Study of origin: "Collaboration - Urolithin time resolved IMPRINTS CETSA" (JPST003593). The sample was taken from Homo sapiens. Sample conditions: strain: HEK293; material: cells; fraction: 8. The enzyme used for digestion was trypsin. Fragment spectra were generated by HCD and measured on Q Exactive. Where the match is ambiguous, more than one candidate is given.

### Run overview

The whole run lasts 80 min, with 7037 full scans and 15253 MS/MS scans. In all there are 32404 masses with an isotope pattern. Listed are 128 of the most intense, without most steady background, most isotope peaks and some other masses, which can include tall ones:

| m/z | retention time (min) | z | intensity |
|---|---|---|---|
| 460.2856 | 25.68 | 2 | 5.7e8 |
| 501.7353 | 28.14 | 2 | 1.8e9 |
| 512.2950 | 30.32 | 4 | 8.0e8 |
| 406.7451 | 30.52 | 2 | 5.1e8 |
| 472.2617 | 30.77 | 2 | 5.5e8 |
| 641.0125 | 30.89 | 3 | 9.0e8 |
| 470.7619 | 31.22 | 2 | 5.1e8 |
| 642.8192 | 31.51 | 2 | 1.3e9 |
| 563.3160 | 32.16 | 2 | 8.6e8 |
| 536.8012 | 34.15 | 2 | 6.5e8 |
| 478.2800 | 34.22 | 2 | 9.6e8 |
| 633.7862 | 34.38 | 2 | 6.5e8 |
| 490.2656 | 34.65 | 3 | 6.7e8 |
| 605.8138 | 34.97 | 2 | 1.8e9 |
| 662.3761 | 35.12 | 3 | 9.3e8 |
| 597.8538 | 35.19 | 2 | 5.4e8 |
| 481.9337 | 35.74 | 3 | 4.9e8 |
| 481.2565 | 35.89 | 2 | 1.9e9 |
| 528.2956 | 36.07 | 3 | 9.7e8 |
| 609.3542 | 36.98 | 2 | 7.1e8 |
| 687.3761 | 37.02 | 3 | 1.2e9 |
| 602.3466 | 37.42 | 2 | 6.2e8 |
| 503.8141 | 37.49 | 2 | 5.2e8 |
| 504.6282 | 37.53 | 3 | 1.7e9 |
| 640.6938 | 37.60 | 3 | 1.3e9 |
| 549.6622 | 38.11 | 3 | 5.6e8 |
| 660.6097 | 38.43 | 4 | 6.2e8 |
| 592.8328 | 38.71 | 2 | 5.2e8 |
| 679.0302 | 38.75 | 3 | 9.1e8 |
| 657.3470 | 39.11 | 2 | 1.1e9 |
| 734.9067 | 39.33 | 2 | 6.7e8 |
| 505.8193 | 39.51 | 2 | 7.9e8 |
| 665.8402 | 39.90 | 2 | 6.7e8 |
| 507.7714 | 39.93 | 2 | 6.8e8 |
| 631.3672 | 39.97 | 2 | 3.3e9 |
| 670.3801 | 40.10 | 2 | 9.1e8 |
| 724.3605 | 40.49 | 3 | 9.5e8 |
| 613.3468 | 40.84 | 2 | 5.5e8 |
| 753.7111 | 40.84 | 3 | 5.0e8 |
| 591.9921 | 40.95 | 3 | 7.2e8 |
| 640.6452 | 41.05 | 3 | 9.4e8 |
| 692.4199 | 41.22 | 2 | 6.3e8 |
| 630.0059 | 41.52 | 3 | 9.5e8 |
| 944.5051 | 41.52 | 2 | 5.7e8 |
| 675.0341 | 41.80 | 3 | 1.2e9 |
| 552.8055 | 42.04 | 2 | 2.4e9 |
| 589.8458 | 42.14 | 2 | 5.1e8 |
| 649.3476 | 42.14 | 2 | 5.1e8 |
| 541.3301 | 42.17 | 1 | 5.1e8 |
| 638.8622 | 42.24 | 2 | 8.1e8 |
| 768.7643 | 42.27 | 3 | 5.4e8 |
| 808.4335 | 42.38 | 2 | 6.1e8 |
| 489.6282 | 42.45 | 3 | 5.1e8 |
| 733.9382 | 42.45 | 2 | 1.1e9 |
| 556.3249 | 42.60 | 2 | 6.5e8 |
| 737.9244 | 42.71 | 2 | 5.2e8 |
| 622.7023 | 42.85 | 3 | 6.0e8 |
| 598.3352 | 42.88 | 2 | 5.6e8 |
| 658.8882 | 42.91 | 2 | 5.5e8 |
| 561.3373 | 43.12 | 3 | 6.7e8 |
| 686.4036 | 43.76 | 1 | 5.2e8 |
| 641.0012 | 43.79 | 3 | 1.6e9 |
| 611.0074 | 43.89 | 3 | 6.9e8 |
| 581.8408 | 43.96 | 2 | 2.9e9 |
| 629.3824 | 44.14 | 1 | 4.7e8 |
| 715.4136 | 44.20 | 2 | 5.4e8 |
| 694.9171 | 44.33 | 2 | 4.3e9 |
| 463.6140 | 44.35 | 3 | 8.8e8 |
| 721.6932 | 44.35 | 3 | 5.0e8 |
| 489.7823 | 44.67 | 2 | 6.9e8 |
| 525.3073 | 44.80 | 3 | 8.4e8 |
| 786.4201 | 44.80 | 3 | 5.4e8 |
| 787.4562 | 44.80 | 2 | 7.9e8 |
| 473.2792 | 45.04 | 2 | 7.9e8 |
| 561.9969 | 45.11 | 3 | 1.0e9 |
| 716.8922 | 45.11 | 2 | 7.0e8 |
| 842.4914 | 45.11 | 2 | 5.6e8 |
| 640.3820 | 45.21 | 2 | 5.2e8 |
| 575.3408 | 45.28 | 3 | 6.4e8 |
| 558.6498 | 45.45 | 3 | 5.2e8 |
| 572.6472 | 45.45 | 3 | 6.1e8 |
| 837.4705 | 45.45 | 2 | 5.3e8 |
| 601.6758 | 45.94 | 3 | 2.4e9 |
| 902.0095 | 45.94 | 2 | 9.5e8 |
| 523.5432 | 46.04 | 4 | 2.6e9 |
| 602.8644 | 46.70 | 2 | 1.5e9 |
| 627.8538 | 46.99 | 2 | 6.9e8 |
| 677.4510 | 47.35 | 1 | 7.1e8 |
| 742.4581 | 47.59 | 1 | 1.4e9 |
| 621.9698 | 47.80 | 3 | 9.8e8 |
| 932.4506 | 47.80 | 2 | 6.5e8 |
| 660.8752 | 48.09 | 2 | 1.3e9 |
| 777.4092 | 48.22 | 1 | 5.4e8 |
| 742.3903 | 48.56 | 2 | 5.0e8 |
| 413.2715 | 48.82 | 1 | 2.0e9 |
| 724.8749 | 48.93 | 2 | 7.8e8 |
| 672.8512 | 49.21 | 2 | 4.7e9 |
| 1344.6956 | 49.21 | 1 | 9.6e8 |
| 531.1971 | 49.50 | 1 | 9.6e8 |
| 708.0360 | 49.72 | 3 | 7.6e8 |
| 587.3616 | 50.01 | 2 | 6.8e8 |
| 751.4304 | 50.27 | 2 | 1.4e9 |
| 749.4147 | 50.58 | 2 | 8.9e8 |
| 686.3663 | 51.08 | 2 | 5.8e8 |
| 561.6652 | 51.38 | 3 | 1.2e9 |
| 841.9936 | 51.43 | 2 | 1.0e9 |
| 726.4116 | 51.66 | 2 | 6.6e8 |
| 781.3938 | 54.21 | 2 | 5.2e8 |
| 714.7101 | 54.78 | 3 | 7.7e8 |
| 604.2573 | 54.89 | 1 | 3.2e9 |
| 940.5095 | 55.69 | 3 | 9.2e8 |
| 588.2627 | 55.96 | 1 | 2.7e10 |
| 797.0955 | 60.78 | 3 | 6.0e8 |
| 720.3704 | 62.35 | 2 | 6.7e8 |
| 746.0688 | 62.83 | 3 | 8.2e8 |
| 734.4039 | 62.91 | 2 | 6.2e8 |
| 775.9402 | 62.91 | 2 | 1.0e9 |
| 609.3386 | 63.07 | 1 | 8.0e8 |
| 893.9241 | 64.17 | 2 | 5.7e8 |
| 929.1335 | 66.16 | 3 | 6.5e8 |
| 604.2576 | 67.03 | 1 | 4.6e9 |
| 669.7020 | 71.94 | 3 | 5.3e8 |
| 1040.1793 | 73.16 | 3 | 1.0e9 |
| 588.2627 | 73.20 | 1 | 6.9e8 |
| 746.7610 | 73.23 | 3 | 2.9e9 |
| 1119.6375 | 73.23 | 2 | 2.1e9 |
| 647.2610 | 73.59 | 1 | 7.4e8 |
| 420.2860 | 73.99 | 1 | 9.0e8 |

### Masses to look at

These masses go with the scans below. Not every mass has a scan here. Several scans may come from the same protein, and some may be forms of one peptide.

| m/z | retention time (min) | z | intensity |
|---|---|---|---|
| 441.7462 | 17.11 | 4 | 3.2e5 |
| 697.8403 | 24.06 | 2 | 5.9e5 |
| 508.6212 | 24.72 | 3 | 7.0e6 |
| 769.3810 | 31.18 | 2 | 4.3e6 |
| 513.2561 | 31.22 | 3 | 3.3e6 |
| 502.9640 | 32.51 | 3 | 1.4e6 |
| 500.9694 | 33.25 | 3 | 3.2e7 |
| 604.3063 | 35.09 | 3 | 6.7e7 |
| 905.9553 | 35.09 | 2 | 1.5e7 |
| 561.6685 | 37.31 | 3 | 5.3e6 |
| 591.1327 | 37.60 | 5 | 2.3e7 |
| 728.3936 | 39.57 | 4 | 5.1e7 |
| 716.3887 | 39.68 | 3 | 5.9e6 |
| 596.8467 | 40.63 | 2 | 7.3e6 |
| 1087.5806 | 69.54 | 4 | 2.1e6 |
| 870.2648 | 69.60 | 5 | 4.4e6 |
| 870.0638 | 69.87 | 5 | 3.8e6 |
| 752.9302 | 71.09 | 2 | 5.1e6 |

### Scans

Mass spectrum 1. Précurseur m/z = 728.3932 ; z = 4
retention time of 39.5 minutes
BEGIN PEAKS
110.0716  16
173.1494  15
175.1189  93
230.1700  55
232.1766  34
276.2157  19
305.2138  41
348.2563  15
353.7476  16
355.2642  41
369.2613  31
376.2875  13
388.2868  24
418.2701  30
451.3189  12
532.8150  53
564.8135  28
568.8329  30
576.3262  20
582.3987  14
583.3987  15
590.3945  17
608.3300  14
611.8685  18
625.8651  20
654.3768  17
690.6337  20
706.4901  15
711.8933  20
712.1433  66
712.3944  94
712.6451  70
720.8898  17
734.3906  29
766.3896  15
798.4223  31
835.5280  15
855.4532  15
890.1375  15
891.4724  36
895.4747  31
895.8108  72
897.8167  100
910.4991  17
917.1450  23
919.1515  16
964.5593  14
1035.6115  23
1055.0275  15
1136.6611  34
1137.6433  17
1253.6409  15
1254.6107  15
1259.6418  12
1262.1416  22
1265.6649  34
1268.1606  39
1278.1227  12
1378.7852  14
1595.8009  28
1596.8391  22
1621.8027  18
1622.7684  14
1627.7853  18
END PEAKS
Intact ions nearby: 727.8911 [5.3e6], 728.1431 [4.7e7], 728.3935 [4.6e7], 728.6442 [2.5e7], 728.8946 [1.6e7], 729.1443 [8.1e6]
Peak annotations:
ion	m/z
y1 +R	175.1189
y3 +VK[TMTpro]	706.4901
y3^2	353.7476
y4 +E	835.5280
y4^2	418.2701
y6 +AE	1035.6115
y7 +T	1136.6611
y7^2	568.8329
y9 +LE	1378.7852
y11^2 +GC[Carbamidomethyl]	798.4223
y13^2 +SV	891.4724
b1^2 +[TMTpro]-K[TMTpro]	369.2613
b4^2 +M[Oxidation]ED	564.8135
b5^2 +S	608.3300
b8^2 +VGC[Carbamidomethyl]	766.3896
y2-17	590.3945
precursor-64^4	712.1433
intact tag	305.2138
precursor-64^4 iso1	712.3944
precursor-64^4 iso2	712.6451
Possible sequences:
- [TMTpro]-K[TMTpro]M[Oxidation]EDSVGC[Carbamidomethyl]LETAEEVK[TMTpro]R at M+1 | 0.99
Source protein: Myosin-9 (MYH9, P35579)

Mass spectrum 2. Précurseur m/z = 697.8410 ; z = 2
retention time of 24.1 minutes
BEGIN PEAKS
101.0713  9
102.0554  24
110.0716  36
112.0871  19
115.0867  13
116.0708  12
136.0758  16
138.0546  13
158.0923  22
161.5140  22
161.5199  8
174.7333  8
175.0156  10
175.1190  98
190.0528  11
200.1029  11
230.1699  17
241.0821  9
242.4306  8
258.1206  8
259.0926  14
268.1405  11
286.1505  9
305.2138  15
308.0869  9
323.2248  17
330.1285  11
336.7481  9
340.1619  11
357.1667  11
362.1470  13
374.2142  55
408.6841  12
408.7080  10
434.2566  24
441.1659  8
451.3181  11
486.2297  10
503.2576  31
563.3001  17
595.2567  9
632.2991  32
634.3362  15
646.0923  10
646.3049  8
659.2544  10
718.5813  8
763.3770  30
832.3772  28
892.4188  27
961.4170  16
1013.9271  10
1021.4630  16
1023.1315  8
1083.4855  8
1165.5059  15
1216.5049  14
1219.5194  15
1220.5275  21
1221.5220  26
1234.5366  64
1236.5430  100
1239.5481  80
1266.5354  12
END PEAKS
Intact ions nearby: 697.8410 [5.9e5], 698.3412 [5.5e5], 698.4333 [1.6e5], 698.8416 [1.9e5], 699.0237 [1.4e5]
Peak annotations:
ion	m/z
y1 +R	175.1190
y3 +AQ	374.2142
y4 +E	503.2576
y5 +E	632.2991
y7 +AE	832.3772
y8 +E	961.4170
b1 +[TMTpro]-E	434.2566
b2 +E	563.3001
b3 +A	634.3362
b4 +E	763.3770
b5 +E	892.4188
b6 +E	1021.4630
y1-17	158.0923
y2-17	286.1505
y4-17	486.2297
internal EAE	330.1285
immonium Q	101.0713
immonium E	102.0554
immonium R-17	112.0871
intact tag	305.2138
Possible sequences:
- [TMTpro]-EEAEEEAQR | 0.99
Source protein: Myosin-9 (MYH9, P35579)

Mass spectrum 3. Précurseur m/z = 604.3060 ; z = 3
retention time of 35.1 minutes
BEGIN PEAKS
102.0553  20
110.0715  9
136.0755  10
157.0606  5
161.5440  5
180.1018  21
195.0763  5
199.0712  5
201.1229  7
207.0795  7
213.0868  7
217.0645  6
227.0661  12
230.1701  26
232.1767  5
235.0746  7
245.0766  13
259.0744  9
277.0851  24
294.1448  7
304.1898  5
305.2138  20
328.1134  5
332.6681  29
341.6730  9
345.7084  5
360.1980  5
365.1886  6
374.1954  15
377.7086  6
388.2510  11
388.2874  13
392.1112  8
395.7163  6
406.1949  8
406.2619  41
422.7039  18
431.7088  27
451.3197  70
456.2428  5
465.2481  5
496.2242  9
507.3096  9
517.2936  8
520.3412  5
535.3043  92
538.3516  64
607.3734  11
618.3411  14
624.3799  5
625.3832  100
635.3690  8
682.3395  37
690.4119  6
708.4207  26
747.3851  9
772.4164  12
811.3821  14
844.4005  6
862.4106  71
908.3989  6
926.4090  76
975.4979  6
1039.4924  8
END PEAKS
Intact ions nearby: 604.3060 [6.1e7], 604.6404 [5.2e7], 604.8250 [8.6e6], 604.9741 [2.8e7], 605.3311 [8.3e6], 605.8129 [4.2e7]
Peak annotations:
ion	m/z
y1 +K[TMTpro]	451.3197
y2 +S	538.3516
y3 +S	625.3832
y4 +M[Oxidation]	772.4164
b1 +[TMTpro]-T	406.2619
b2 +E	535.3043
b3 +M[Oxidation]	682.3395
b4 +E	811.3821
b5 +D	926.4090
b6 +L	1039.4924
y2-18	520.3412
y3-18	607.3734
y3-18^2	304.1898
y4-64	708.4207
y4-18^2	377.7086
b2-18	517.2936
b3-64	618.3411
b4-64	747.3851
b5-64	862.4106
b5-18	908.3989
b6-64	975.4979
a2	507.3096
internal M[Oxidation]S-28	207.0795
internal M[Oxidation]S-18	217.0645
internal ED-18	227.0661
internal M[Oxidation]S	235.0746
internal ED	245.0766
internal EM[Oxidation]-18	259.0744
internal EM[Oxidation]	277.0851
internal M[Oxidation]ED	392.1112
immonium E	102.0553
intact tag	305.2138
Possible sequences:
- [TMTpro]-TEM[Oxidation]EDLM[Oxidation]SSK[TMTpro] | 0.99
Source protein: Myosin-9 (MYH9, P35579)

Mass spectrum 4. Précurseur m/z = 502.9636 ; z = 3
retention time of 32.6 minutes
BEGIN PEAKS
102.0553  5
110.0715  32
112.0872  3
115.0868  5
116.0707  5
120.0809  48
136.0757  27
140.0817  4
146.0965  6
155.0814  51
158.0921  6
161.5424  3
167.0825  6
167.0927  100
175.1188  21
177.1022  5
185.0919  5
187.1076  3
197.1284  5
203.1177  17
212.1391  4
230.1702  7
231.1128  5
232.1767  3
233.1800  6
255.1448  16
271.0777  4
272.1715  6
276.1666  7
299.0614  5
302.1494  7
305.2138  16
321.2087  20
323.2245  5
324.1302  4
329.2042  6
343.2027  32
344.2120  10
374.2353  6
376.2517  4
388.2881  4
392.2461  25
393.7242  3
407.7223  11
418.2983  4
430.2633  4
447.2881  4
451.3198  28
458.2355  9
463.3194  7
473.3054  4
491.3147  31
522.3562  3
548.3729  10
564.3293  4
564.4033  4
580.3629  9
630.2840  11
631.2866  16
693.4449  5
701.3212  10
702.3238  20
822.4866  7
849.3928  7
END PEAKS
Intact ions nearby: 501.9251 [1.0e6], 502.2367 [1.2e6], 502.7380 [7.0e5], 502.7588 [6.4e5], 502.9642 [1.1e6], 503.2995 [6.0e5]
Peak annotations:
ion	m/z
y1 +K[TMTpro]	451.3198
y2 +E	580.3629
y3 +L	693.4449
y4 +E	822.4866
b1 +[TMTpro]-S	392.2461
b2 +V	491.3147
b3^2 +H[Carbamidomethyl]	343.2027
b4^2 +E	407.7223
b2-18	473.3054
a2	463.3194
immonium E	102.0553
immonium H	110.0715
intact tag	305.2138
Possible sequences:
- [TMTpro]-SVH[Carbamidomethyl]ELEK[TMTpro] | 0.90
Source protein: Myosin-9 (MYH9, P35579)

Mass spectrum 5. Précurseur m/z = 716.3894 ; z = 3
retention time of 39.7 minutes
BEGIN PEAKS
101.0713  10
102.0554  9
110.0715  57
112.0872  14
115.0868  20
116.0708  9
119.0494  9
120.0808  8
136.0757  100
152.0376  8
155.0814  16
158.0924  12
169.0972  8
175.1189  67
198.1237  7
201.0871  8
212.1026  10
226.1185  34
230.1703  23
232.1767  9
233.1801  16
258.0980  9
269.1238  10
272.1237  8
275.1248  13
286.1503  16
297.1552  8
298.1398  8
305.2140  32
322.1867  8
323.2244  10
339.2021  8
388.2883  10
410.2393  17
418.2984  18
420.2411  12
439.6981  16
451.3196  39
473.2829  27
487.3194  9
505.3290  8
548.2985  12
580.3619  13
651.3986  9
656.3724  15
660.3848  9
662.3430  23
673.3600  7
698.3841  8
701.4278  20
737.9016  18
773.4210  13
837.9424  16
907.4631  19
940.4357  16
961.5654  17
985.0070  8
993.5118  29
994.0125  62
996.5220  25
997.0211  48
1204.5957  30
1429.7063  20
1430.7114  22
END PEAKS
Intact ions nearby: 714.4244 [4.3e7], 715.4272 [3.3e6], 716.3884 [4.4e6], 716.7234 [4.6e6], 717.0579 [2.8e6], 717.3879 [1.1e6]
Peak annotations:
ion	m/z
y1 +R	175.1189
y4 +AVQ	473.2829
y6 +AE	673.3600
y8 +AY	907.4631
y11 +PAE	1204.5957
y13 +PQ	1429.7063
b1 +[TMTpro]-L	418.2984
b10^2	656.3724
b11^2 +Y	737.9016
b12^2 +A	773.4210
b13^2 +E	837.9424
y1-17	158.0924
y2-17	286.1503
b4-17	701.4278
internal AEA	272.1237
internal QPA	297.1552
internal PAE	298.1398
immonium Q	101.0713
immonium E	102.0554
immonium R-17	112.0872
immonium Y	136.0757
intact tag	305.2140
y13 iso1	1430.7114
Possible sequences:
- [TMTpro]-LGSRPQPAEAYAEAVQR | 0.98
Source protein: E3 ubiquitin-protein ligase HECTD3 (HECTD3, Q5T447)

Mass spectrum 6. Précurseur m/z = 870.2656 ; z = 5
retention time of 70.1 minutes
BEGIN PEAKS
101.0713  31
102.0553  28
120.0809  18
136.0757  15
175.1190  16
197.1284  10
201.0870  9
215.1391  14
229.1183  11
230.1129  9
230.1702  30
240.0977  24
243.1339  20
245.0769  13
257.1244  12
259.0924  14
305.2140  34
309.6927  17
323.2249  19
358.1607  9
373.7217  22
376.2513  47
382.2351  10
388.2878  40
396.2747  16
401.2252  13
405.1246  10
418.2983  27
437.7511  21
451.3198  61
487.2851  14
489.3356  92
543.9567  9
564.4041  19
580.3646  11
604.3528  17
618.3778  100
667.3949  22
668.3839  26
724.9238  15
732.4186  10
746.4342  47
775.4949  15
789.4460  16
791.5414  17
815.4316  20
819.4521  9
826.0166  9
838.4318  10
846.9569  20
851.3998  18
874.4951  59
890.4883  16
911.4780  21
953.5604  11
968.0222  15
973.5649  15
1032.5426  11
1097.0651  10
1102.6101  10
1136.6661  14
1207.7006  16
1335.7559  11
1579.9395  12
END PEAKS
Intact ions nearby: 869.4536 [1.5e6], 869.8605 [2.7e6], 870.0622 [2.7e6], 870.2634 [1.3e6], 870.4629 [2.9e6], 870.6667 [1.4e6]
Peak annotations:
ion	m/z
y1 +R	175.1190
y4 +AK[TMTpro]L	791.5414
y4^2	396.2747
y7 +TED	1136.6661
y8 +A	1207.7006
y8^2	604.3528
y9 +Q	1335.7559
y9^2	668.3839
y10^2 +L	724.9238
y11^2 +E	789.4460
y12^2 +D	846.9569
y13^2 +E	911.4780
y14^2 +L	968.0222
y15^2 +E	1032.5426
y16^2 +E	1097.0651
b1 +[TMTpro]-A	376.2513
b2 +L	489.3356
b3 +E	618.3778
b4 +Q	746.4342
b5 +Q	874.4951
b6 +V	973.5649
b7 +E	1102.6101
internal LE-28	215.1391
internal VE	229.1183
internal TQ	230.1129
internal LE	243.1339
internal ED	245.0769
internal QQ	257.1244
internal EE	259.0924
internal VEE	358.1607
internal K[TMTpro]TQL	775.4949
internal EEM[Oxidation]K[TMTpro]	838.4318
immonium Q	101.0713
immonium E	102.0553
intact tag	305.2140
Possible sequences:
- [TMTpro]-ALEQQVEEM[Oxidation]K[TMTpro]TQLEELEDELQATEDAK[TMTpro]LR at M+2 | 0.99
Source protein: Myosin-9 (MYH9, P35579)

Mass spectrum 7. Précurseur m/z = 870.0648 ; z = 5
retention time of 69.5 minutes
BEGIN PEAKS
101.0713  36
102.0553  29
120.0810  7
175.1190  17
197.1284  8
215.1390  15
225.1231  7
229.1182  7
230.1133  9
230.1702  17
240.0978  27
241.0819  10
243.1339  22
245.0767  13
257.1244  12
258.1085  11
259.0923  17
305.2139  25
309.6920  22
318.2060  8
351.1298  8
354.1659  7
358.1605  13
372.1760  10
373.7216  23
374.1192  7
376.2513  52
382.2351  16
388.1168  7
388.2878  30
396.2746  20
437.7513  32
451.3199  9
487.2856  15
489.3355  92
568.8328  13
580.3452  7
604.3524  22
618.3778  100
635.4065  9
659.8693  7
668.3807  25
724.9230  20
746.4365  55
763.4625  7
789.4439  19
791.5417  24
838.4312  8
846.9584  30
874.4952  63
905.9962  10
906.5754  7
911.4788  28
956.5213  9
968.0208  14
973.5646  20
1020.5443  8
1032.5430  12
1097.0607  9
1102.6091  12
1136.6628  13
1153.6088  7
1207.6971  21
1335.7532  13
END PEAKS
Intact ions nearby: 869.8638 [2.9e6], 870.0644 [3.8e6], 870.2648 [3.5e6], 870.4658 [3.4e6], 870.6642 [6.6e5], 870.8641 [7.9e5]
Peak annotations:
ion	m/z
y1 +R	175.1190
y4 +AK[TMTpro]L	791.5417
y4^2	396.2746
y5 +D	906.5754
y7 +TE	1136.6628
y7^2	568.8328
y8 +A	1207.6971
y8^2	604.3524
y9 +Q	1335.7532
y9^2	668.3807
y10^2 +L	724.9230
y11^2 +E	789.4439
y12^2 +D	846.9584
y13^2 +E	911.4788
y14^2 +L	968.0208
y15^2 +E	1032.5430
y16^2 +E	1097.0607
y17^2 +L	1153.6088
b1 +[TMTpro]-A	376.2513
b2 +L	489.3355
b3 +E	618.3778
b4 +Q	746.4365
b5 +Q	874.4952
b6 +V	973.5646
b7 +E	1102.6091
b10^2 +EM[Oxidation]K[TMTpro]	905.9962
b11^2 +T	956.5213
b12^2 +Q	1020.5443
y9-17^2	659.8693
internal LE-28	215.1390
internal LE-18	225.1231
internal VE	229.1182
internal TQ	230.1133
internal EQ-18	240.0978
internal EE-18	241.0819
internal LE	243.1339
internal ED	245.0767
internal QQ	257.1244
internal EQ	258.1085
internal EE	259.0923
internal LEE-18	354.1659
internal VEE	358.1605
internal LEE	372.1760
internal EDE	374.1192
internal M[Oxidation]K[TMTpro]	580.3452
internal EEM[Oxidation]K[TMTpro]	838.4312
immonium Q	101.0713
immonium E	102.0553
intact tag	305.2139
Possible sequences:
- [TMTpro]-ALEQQVEEM[Oxidation]K[TMTpro]TQLEELEDELQATEDAK[TMTpro]LR at M+1 | 0.99
Source protein: Myosin-9 (MYH9, P35579)

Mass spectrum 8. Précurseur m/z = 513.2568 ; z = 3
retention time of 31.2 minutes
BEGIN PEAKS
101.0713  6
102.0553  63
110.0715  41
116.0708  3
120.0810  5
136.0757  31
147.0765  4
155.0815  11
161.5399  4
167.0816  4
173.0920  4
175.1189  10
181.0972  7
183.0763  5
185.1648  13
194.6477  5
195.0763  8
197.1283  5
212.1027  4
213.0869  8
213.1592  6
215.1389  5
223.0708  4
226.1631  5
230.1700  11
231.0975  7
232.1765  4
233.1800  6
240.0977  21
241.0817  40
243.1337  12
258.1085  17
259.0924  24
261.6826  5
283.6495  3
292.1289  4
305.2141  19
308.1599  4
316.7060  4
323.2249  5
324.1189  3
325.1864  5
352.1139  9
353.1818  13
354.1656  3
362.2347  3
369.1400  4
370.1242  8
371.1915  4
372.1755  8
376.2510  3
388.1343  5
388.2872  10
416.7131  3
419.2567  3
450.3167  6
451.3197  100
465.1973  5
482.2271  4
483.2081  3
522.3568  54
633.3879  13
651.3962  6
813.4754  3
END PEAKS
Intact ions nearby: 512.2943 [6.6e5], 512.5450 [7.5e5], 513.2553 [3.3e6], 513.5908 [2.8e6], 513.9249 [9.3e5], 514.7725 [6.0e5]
Peak annotations:
ion	m/z
y1 +K[TMTpro]	451.3197
y1^2	226.1631
y2 +A	522.3568
y2^2	261.6826
y3 +E	651.3962
b2 +EQ	258.1085
b3 +L	371.1915
y3-18	633.3879
b2-18	240.0977
b2-17	241.0817
b3-18	353.1818
b3-17	354.1656
b4-18	482.2271
b4-17	483.2081
a1	102.0553
internal LE-28	215.1389
internal EE-28	231.0975
internal LE	243.1337
internal EE	259.0924
internal EEE-18	370.1242
internal LEE	372.1755
internal EEE	388.1343
immonium Q	101.0713
intact tag	305.2141
Possible sequences:
- EQLEEEEEAK[TMTpro] | 0.98
Source protein: Myosin-9 (MYH9, P35579)

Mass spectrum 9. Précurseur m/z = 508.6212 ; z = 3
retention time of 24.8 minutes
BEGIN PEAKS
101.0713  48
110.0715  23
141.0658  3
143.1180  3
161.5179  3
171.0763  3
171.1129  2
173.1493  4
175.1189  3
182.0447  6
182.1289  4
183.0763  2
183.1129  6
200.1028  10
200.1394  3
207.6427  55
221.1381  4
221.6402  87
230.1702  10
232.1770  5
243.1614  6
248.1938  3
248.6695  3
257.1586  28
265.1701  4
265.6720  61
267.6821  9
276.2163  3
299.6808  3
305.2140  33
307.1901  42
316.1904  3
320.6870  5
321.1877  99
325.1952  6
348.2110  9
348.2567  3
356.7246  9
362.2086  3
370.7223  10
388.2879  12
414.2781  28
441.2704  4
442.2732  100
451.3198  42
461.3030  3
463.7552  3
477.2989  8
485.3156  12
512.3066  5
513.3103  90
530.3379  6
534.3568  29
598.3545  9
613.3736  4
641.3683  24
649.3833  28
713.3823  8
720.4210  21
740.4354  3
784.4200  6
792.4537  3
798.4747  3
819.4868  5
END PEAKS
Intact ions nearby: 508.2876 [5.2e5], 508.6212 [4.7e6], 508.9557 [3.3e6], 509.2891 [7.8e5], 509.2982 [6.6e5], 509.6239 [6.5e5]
Peak annotations:
ion	m/z
y1 +K[TMTpro]	451.3198
y2 +M[Oxidation]	598.3545
y2^2	299.6808
y3 +D	713.3823
y4 +A	784.4200
b1 +[TMTpro]-H	442.2732
b1^2	221.6402
b2 +A	513.3103
b2^2	257.1586
b3 +Q	641.3683
b3^2	321.1877
b4 +V	740.4354
b4^2	370.7223
b6^2 +AD	463.7552
y2-64	534.3568
y2-64^2	267.6821
y3-64	649.3833
y4-64	720.4210
y5-64	819.4868
b4-17^2	362.2086
a1	414.2781
a2	485.3156
a3	613.3736
internal VA-28	143.1180
internal VA	171.1129
internal AQ	200.1028
immonium Q	101.0713
immonium H	110.0715
intact tag	305.2140
Possible sequences:
- [TMTpro]-HAQVADM[Oxidation]K[TMTpro] | 0.99
Source protein: Myosin-9 (MYH9, P35579)

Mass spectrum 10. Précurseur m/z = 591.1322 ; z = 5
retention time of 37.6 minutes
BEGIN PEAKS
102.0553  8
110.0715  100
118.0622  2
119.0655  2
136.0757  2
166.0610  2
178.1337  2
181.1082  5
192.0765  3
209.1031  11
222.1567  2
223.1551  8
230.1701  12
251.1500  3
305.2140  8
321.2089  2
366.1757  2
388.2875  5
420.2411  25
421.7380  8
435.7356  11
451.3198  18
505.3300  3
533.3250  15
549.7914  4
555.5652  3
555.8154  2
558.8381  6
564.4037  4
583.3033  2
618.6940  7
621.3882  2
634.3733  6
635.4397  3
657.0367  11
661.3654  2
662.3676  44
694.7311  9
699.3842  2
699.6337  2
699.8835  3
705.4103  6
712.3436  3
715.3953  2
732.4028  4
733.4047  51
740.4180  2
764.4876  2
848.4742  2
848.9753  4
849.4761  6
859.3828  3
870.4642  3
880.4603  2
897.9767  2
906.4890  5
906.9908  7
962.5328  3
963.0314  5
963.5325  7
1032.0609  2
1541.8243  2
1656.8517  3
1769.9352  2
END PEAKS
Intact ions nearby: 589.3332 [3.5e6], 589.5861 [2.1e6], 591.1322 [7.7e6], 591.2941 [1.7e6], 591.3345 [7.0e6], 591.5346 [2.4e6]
Peak annotations:
ion	m/z
y1 +K[TMTpro]	451.3198
y2 +I	564.4037
y3 +A	635.4397
y4 +E	764.4876
y11^3	618.6940
y12^3 +D	657.0367
y13^3 +I	694.7311
y14^3 +H	740.4180
b1 +[TMTpro]-D	420.2411
b2 +L	533.3250
b3 +E	662.3676
b4 +A	733.4047
b5 +H	870.4642
b5^2	435.7356
b7^2 +ID	549.7914
b4-18	715.3953
a2	505.3300
a3	634.3733
a4	705.4103
internal AH-28	181.1082
internal AH	209.1031
internal HI-28	223.1551
internal HI	251.1500
internal HID	366.1757
immonium E	102.0553
immonium H	110.0715
intact tag	305.2140
Possible sequences:
- [TMTpro]-DLEAHIDSANK[TMTpro]NRDEAIK[TMTpro] | 0.99
Source protein: Myosin-9 (MYH9, P35579)

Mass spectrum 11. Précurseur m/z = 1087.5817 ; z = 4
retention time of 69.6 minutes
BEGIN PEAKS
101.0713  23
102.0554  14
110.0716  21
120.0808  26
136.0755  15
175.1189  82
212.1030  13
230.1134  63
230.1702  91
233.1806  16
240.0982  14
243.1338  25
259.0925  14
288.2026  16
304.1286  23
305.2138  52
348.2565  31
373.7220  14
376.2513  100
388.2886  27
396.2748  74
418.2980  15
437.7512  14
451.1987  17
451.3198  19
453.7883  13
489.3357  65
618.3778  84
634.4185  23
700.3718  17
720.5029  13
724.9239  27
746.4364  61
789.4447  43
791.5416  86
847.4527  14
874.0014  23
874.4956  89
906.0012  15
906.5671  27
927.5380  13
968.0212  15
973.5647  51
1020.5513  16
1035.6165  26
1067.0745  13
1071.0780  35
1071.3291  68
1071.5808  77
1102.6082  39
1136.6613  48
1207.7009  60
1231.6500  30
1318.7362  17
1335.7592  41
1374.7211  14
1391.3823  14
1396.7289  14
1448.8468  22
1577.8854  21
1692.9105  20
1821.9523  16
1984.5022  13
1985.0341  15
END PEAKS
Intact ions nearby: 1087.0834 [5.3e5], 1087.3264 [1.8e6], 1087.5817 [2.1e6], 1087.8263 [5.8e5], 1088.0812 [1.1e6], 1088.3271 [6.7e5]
Peak annotations:
ion	m/z
y1 +R	175.1189
y2 +L	288.2026
y3 +K[TMTpro]	720.5029
y4 +A	791.5416
y4^2	396.2748
y5 +D	906.5671
y5^2	453.7883
y6 +E	1035.6165
y7 +T	1136.6613
y8 +A	1207.7009
y9 +Q	1335.7592
y10 +L	1448.8468
y10^2	724.9239
y11 +E	1577.8854
y11^2	789.4447
y12 +D	1692.9105
y13 +E	1821.9523
y14^2 +L	968.0212
b1 +[TMTpro]-A	376.2513
b2 +L	489.3357
b3 +E	618.3778
b4 +Q	746.4364
b5 +Q	874.4956
b6 +V	973.5647
b7 +E	1102.6082
b8 +E	1231.6500
b10^2 +M[Oxidation]K[TMTpro]	906.0012
b12^2 +TQ	1020.5513
y9-17	1318.7362
a1	348.2565
precursor-64^4	1071.0780
internal TQ-18	212.1030
internal TQ	230.1134
internal LE	243.1338
internal EE	259.0925
immonium Q	101.0713
immonium E	102.0554
intact tag	305.2138
precursor-64^4 iso1	1071.3291
precursor-64^4 iso2	1071.5808
Possible sequences:
- [TMTpro]-ALEQQVEEM[Oxidation]K[TMTpro]TQLEELEDELQATEDAK[TMTpro]LR at M+2 | 0.99
Source protein: Myosin-9 (MYH9, P35579)

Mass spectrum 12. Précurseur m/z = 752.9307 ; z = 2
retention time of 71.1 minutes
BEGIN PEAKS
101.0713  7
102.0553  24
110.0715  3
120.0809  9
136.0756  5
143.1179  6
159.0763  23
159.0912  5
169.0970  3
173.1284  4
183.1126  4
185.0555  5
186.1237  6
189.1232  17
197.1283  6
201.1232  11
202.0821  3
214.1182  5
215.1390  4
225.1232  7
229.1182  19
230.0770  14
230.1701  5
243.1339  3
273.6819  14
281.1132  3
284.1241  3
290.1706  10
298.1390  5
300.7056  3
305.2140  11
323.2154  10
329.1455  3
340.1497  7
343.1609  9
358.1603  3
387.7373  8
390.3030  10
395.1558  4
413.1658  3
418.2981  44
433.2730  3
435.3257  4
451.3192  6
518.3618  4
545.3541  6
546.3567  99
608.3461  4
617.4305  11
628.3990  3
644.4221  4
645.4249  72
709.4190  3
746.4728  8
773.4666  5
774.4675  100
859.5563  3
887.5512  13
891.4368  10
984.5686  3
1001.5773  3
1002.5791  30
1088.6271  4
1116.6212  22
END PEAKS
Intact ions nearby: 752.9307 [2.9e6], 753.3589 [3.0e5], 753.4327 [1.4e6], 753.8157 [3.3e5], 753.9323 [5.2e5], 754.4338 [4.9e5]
Peak annotations:
ion	m/z
y2 +GL	189.1232
y3 +T	290.1706
b1 +[TMTpro]-L	418.2981
b2 +Q	546.3567
b3 +V	645.4249
b4 +E	774.4675
b5 +L	887.5512
b6 +D	1002.5791
b7 +N	1116.6212
b3-17	628.3990
b6-18	984.5686
a1	390.3030
a2	518.3618
a3	617.4305
a4	746.4728
a5	859.5563
a7	1088.6271
internal TG	159.0763
internal VT-28	173.1284
internal VT-18	183.1126
internal NV-28	186.1237
internal VT	201.1232
internal DN-28	202.0821
internal NV	214.1182
internal EL-28	215.1390
internal EL-18	225.1232
internal VE	229.1182
internal DN	230.0770
internal EL	243.1339
internal DNV	329.1455
internal ELD-18	340.1497
internal LDN	343.1609
internal ELD	358.1603
immonium Q	101.0713
immonium E	102.0553
intact tag	305.2140
Possible sequences:
- [TMTpro]-LQVELDNVTGL | 0.99
Source protein: Myosin-9 (MYH9, P35579)

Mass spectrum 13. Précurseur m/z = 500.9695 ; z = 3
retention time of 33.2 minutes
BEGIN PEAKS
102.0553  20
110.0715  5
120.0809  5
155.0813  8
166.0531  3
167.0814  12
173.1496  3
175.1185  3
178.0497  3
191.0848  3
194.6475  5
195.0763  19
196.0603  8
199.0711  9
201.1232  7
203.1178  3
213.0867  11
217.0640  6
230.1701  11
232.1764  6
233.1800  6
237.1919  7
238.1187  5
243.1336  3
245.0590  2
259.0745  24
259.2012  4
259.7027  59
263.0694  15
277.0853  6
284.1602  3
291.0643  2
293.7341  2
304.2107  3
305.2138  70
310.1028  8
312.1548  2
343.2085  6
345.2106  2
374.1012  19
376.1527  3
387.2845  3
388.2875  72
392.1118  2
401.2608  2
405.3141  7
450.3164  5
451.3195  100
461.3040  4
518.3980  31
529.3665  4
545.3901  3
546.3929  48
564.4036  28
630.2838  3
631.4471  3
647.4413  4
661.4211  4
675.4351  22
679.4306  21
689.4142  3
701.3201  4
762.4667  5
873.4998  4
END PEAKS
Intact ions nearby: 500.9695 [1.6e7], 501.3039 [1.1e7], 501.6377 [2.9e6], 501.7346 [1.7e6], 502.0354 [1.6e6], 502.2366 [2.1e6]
Peak annotations:
ion	m/z
y1 +K[TMTpro]	451.3195
y2 +L	564.4036
y3 +D	679.4306
b2 +K[TMTpro]L	546.3929
b3 +E	675.4351
y3-18	661.4211
y4-64	762.4667
b2-17	529.3665
b5-64	873.4998
a1	405.3141
a2	518.3980
a3	647.4413
internal EM[Oxidation]D-18	374.1012
internal M[Oxidation]DL	376.1527
internal EM[Oxidation]D	392.1118
immonium E	102.0553
intact tag	305.2138
Possible sequences:
- K[TMTpro]LEM[Oxidation]DLK[TMTpro] | 0.70
- something else | 0.30
Source protein: Myosin-9 (MYH9, P35579), if the peptide is right

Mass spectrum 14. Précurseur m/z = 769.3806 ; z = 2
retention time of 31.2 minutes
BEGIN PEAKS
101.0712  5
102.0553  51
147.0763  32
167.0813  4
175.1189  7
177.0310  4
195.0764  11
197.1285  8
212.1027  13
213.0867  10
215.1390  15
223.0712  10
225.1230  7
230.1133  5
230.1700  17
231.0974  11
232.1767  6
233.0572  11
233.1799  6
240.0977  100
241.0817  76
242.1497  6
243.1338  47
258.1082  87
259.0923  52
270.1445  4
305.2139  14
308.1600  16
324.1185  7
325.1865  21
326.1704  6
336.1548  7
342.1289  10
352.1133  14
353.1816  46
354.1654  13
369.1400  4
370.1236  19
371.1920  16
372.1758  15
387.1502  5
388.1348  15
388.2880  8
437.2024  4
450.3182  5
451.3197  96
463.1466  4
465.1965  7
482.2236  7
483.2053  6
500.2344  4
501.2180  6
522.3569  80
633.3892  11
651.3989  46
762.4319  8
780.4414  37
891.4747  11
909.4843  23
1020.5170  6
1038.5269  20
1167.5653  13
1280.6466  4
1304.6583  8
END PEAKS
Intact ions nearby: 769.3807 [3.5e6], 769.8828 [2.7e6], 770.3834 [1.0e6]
The same neutral mass as scan 8, at another charge and at about the same time. Shared peaks include scan 8's b2, b3, y1, y2 and y3.
Peak annotations:
ion	m/z
y1 +K[TMTpro]	451.3197
y2 +A	522.3569
y3 +E	651.3989
y4 +E	780.4414
y5 +E	909.4843
y6 +E	1038.5269
y7 +E	1167.5653
y8 +L	1280.6466
b2 +EQ	258.1082
b3 +L	371.1920
b4 +E	500.2344
y3-18	633.3892
y4-18	762.4319
y5-18	891.4747
y6-18	1020.5170
b2-18	240.0977
b2-17	241.0817
b3-18	353.1816
b3-17	354.1654
b4-18	482.2236
b4-17	483.2053
a1	102.0553
a2	230.1133
internal LE-28	215.1390
internal LE-18	225.1230
internal EE-28	231.0974
internal QL	242.1497
internal LE	243.1338
internal EE	259.0923
internal EEE-18	370.1236
internal LEE	372.1758
internal EEE	388.1348
internal LEEE	501.2180
immonium Q	101.0712
intact tag	305.2139
Possible sequences:
- EQLEEEEEAK[TMTpro] | 0.99
Source protein: Myosin-9 (MYH9, P35579)

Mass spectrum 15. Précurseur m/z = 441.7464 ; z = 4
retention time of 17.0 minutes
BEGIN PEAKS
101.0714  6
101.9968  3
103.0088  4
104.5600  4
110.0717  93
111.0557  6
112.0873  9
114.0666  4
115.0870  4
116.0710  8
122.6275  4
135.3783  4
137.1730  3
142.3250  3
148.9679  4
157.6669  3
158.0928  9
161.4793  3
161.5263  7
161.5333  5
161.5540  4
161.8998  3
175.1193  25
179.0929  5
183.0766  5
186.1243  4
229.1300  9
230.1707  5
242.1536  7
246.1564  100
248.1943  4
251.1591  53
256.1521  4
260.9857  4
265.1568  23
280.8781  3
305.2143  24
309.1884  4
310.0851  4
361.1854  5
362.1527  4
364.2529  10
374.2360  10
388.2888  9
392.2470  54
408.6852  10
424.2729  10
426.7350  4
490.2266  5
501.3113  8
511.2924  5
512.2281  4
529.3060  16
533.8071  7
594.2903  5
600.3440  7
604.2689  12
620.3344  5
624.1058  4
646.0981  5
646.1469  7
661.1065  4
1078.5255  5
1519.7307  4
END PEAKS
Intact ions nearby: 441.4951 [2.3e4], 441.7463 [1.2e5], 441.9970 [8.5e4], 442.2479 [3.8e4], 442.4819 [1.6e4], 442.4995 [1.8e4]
Peak annotations:
ion	m/z
y1 +R	175.1193
y2 +A	246.1564
y3 +N[Deamidated]	361.1854
y4 +E	490.2266
y5 +N	604.2689
b1 +[TMTpro]-S	392.2470
b2 +H	529.3060
b2^2	265.1568
b3 +A	600.3440
y1-17	158.0928
y2-17	229.1300
b2-18	511.2924
b2-18^2	256.1521
a1	364.2529
a2	501.3113
immonium Q	101.0714
immonium H	110.0717
immonium R-17	112.0873
intact tag	305.2143
Possible sequences:
- [TMTpro]-SHAQK[TMTpro]NEN[Deamidated]AR | 0.99
Source protein: Myosin-9 (MYH9, P35579)

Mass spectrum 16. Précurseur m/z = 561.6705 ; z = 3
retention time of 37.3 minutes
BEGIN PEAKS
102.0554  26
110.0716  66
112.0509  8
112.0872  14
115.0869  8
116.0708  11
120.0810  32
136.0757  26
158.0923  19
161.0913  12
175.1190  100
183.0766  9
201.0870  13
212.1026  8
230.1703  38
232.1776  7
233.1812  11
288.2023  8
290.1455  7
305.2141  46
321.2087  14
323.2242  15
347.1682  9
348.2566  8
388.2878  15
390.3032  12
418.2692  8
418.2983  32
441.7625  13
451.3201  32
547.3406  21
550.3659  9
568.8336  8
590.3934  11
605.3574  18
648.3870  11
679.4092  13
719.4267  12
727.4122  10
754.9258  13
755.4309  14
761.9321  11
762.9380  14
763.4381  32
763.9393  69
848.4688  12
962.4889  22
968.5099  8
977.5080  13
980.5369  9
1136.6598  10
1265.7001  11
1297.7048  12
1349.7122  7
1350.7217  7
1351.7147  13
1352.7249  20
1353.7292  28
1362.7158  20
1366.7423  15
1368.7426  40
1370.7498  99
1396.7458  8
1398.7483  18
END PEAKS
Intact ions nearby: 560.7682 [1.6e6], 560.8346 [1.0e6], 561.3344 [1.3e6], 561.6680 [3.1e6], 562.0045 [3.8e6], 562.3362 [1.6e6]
Peak annotations:
ion	m/z
y1 +R	175.1190
y4^2 +EVK[TMTpro]	418.2692
y7 +TAE	1136.6598
y7^2	568.8336
y8 +E	1265.7001
b1 +[TMTpro]-L	418.2983
b2 +E	547.3406
b3 +T	648.3870
b4 +A	719.4267
b5 +E	848.4688
b6 +E	977.5080
y1-17	158.0923
y2-17	590.3934
a1	390.3032
immonium E	102.0554
immonium R-17	112.0872
intact tag	305.2141
Possible sequences:
- [TMTpro]-LETAEEVK[TMTpro]R | 0.99
Source protein: Myosin-9 (MYH9, P35579)

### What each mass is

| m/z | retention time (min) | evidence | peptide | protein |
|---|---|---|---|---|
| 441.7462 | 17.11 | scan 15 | [TMTpro]-SHAQK[TMTpro]NEN[Deamidated]AR | MYH9 |
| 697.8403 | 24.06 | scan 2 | [TMTpro]-EEAEEEAQR | MYH9 |
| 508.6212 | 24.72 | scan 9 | [TMTpro]-HAQVADM[Oxidation]K[TMTpro] | MYH9 |
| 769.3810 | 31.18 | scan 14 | EQLEEEEEAK[TMTpro] | MYH9 |
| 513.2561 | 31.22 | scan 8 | EQLEEEEEAK[TMTpro] | MYH9 |
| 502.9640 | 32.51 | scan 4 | [TMTpro]-SVH[Carbamidomethyl]ELEK[TMTpro] | MYH9 |
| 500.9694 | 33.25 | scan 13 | K[TMTpro]LEM[Oxidation]DLK[TMTpro] (uncertain) | MYH9, if the peptide is right |
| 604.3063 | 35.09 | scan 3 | [TMTpro]-TEM[Oxidation]EDLM[Oxidation]SSK[TMTpro] | MYH9 |
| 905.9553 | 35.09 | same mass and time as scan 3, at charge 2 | [TMTpro]-TEM[Oxidation]EDLM[Oxidation]SSK[TMTpro] | MYH9 |
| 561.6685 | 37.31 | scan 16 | [TMTpro]-LETAEEVK[TMTpro]R | MYH9 |
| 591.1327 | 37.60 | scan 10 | [TMTpro]-DLEAHIDSANK[TMTpro]NRDEAIK[TMTpro] | MYH9 |
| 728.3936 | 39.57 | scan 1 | [TMTpro]-K[TMTpro]M[Oxidation]EDSVGC[Carbamidomethyl]LETAEEVK[TMTpro]R at M+1 | MYH9 |
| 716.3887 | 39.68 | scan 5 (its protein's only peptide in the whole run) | [TMTpro]-LGSRPQPAEAYAEAVQR | HECTD3 (rests on one peptide) |
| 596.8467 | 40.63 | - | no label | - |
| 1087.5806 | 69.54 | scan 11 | [TMTpro]-ALEQQVEEM[Oxidation]K[TMTpro]TQLEELEDELQATEDAK[TMTpro]LR at M+2 | MYH9 |
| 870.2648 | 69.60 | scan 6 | [TMTpro]-ALEQQVEEM[Oxidation]K[TMTpro]TQLEELEDELQATEDAK[TMTpro]LR at M+2 | MYH9 |
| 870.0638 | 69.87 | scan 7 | [TMTpro]-ALEQQVEEM[Oxidation]K[TMTpro]TQLEELEDELQATEDAK[TMTpro]LR at M+1 | MYH9 |
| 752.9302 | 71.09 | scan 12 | [TMTpro]-LQVELDNVTGL | MYH9 |

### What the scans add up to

- Scans 1, 2, 3, 4, 6, 7, 8, 9, 10, 11, 12, 14, 15 and 16: 11 peptides of Myosin-9 (MYH9, P35579). These scans cover residues 1278-1288, 1343-1352, 1363-1370, 1372-1388, 1504-1513, 1519-1525, 1529-1557, 1621-1638, 1771-1780 and 1880-1888 of its 1960 residues. Scan 13 may belong here too.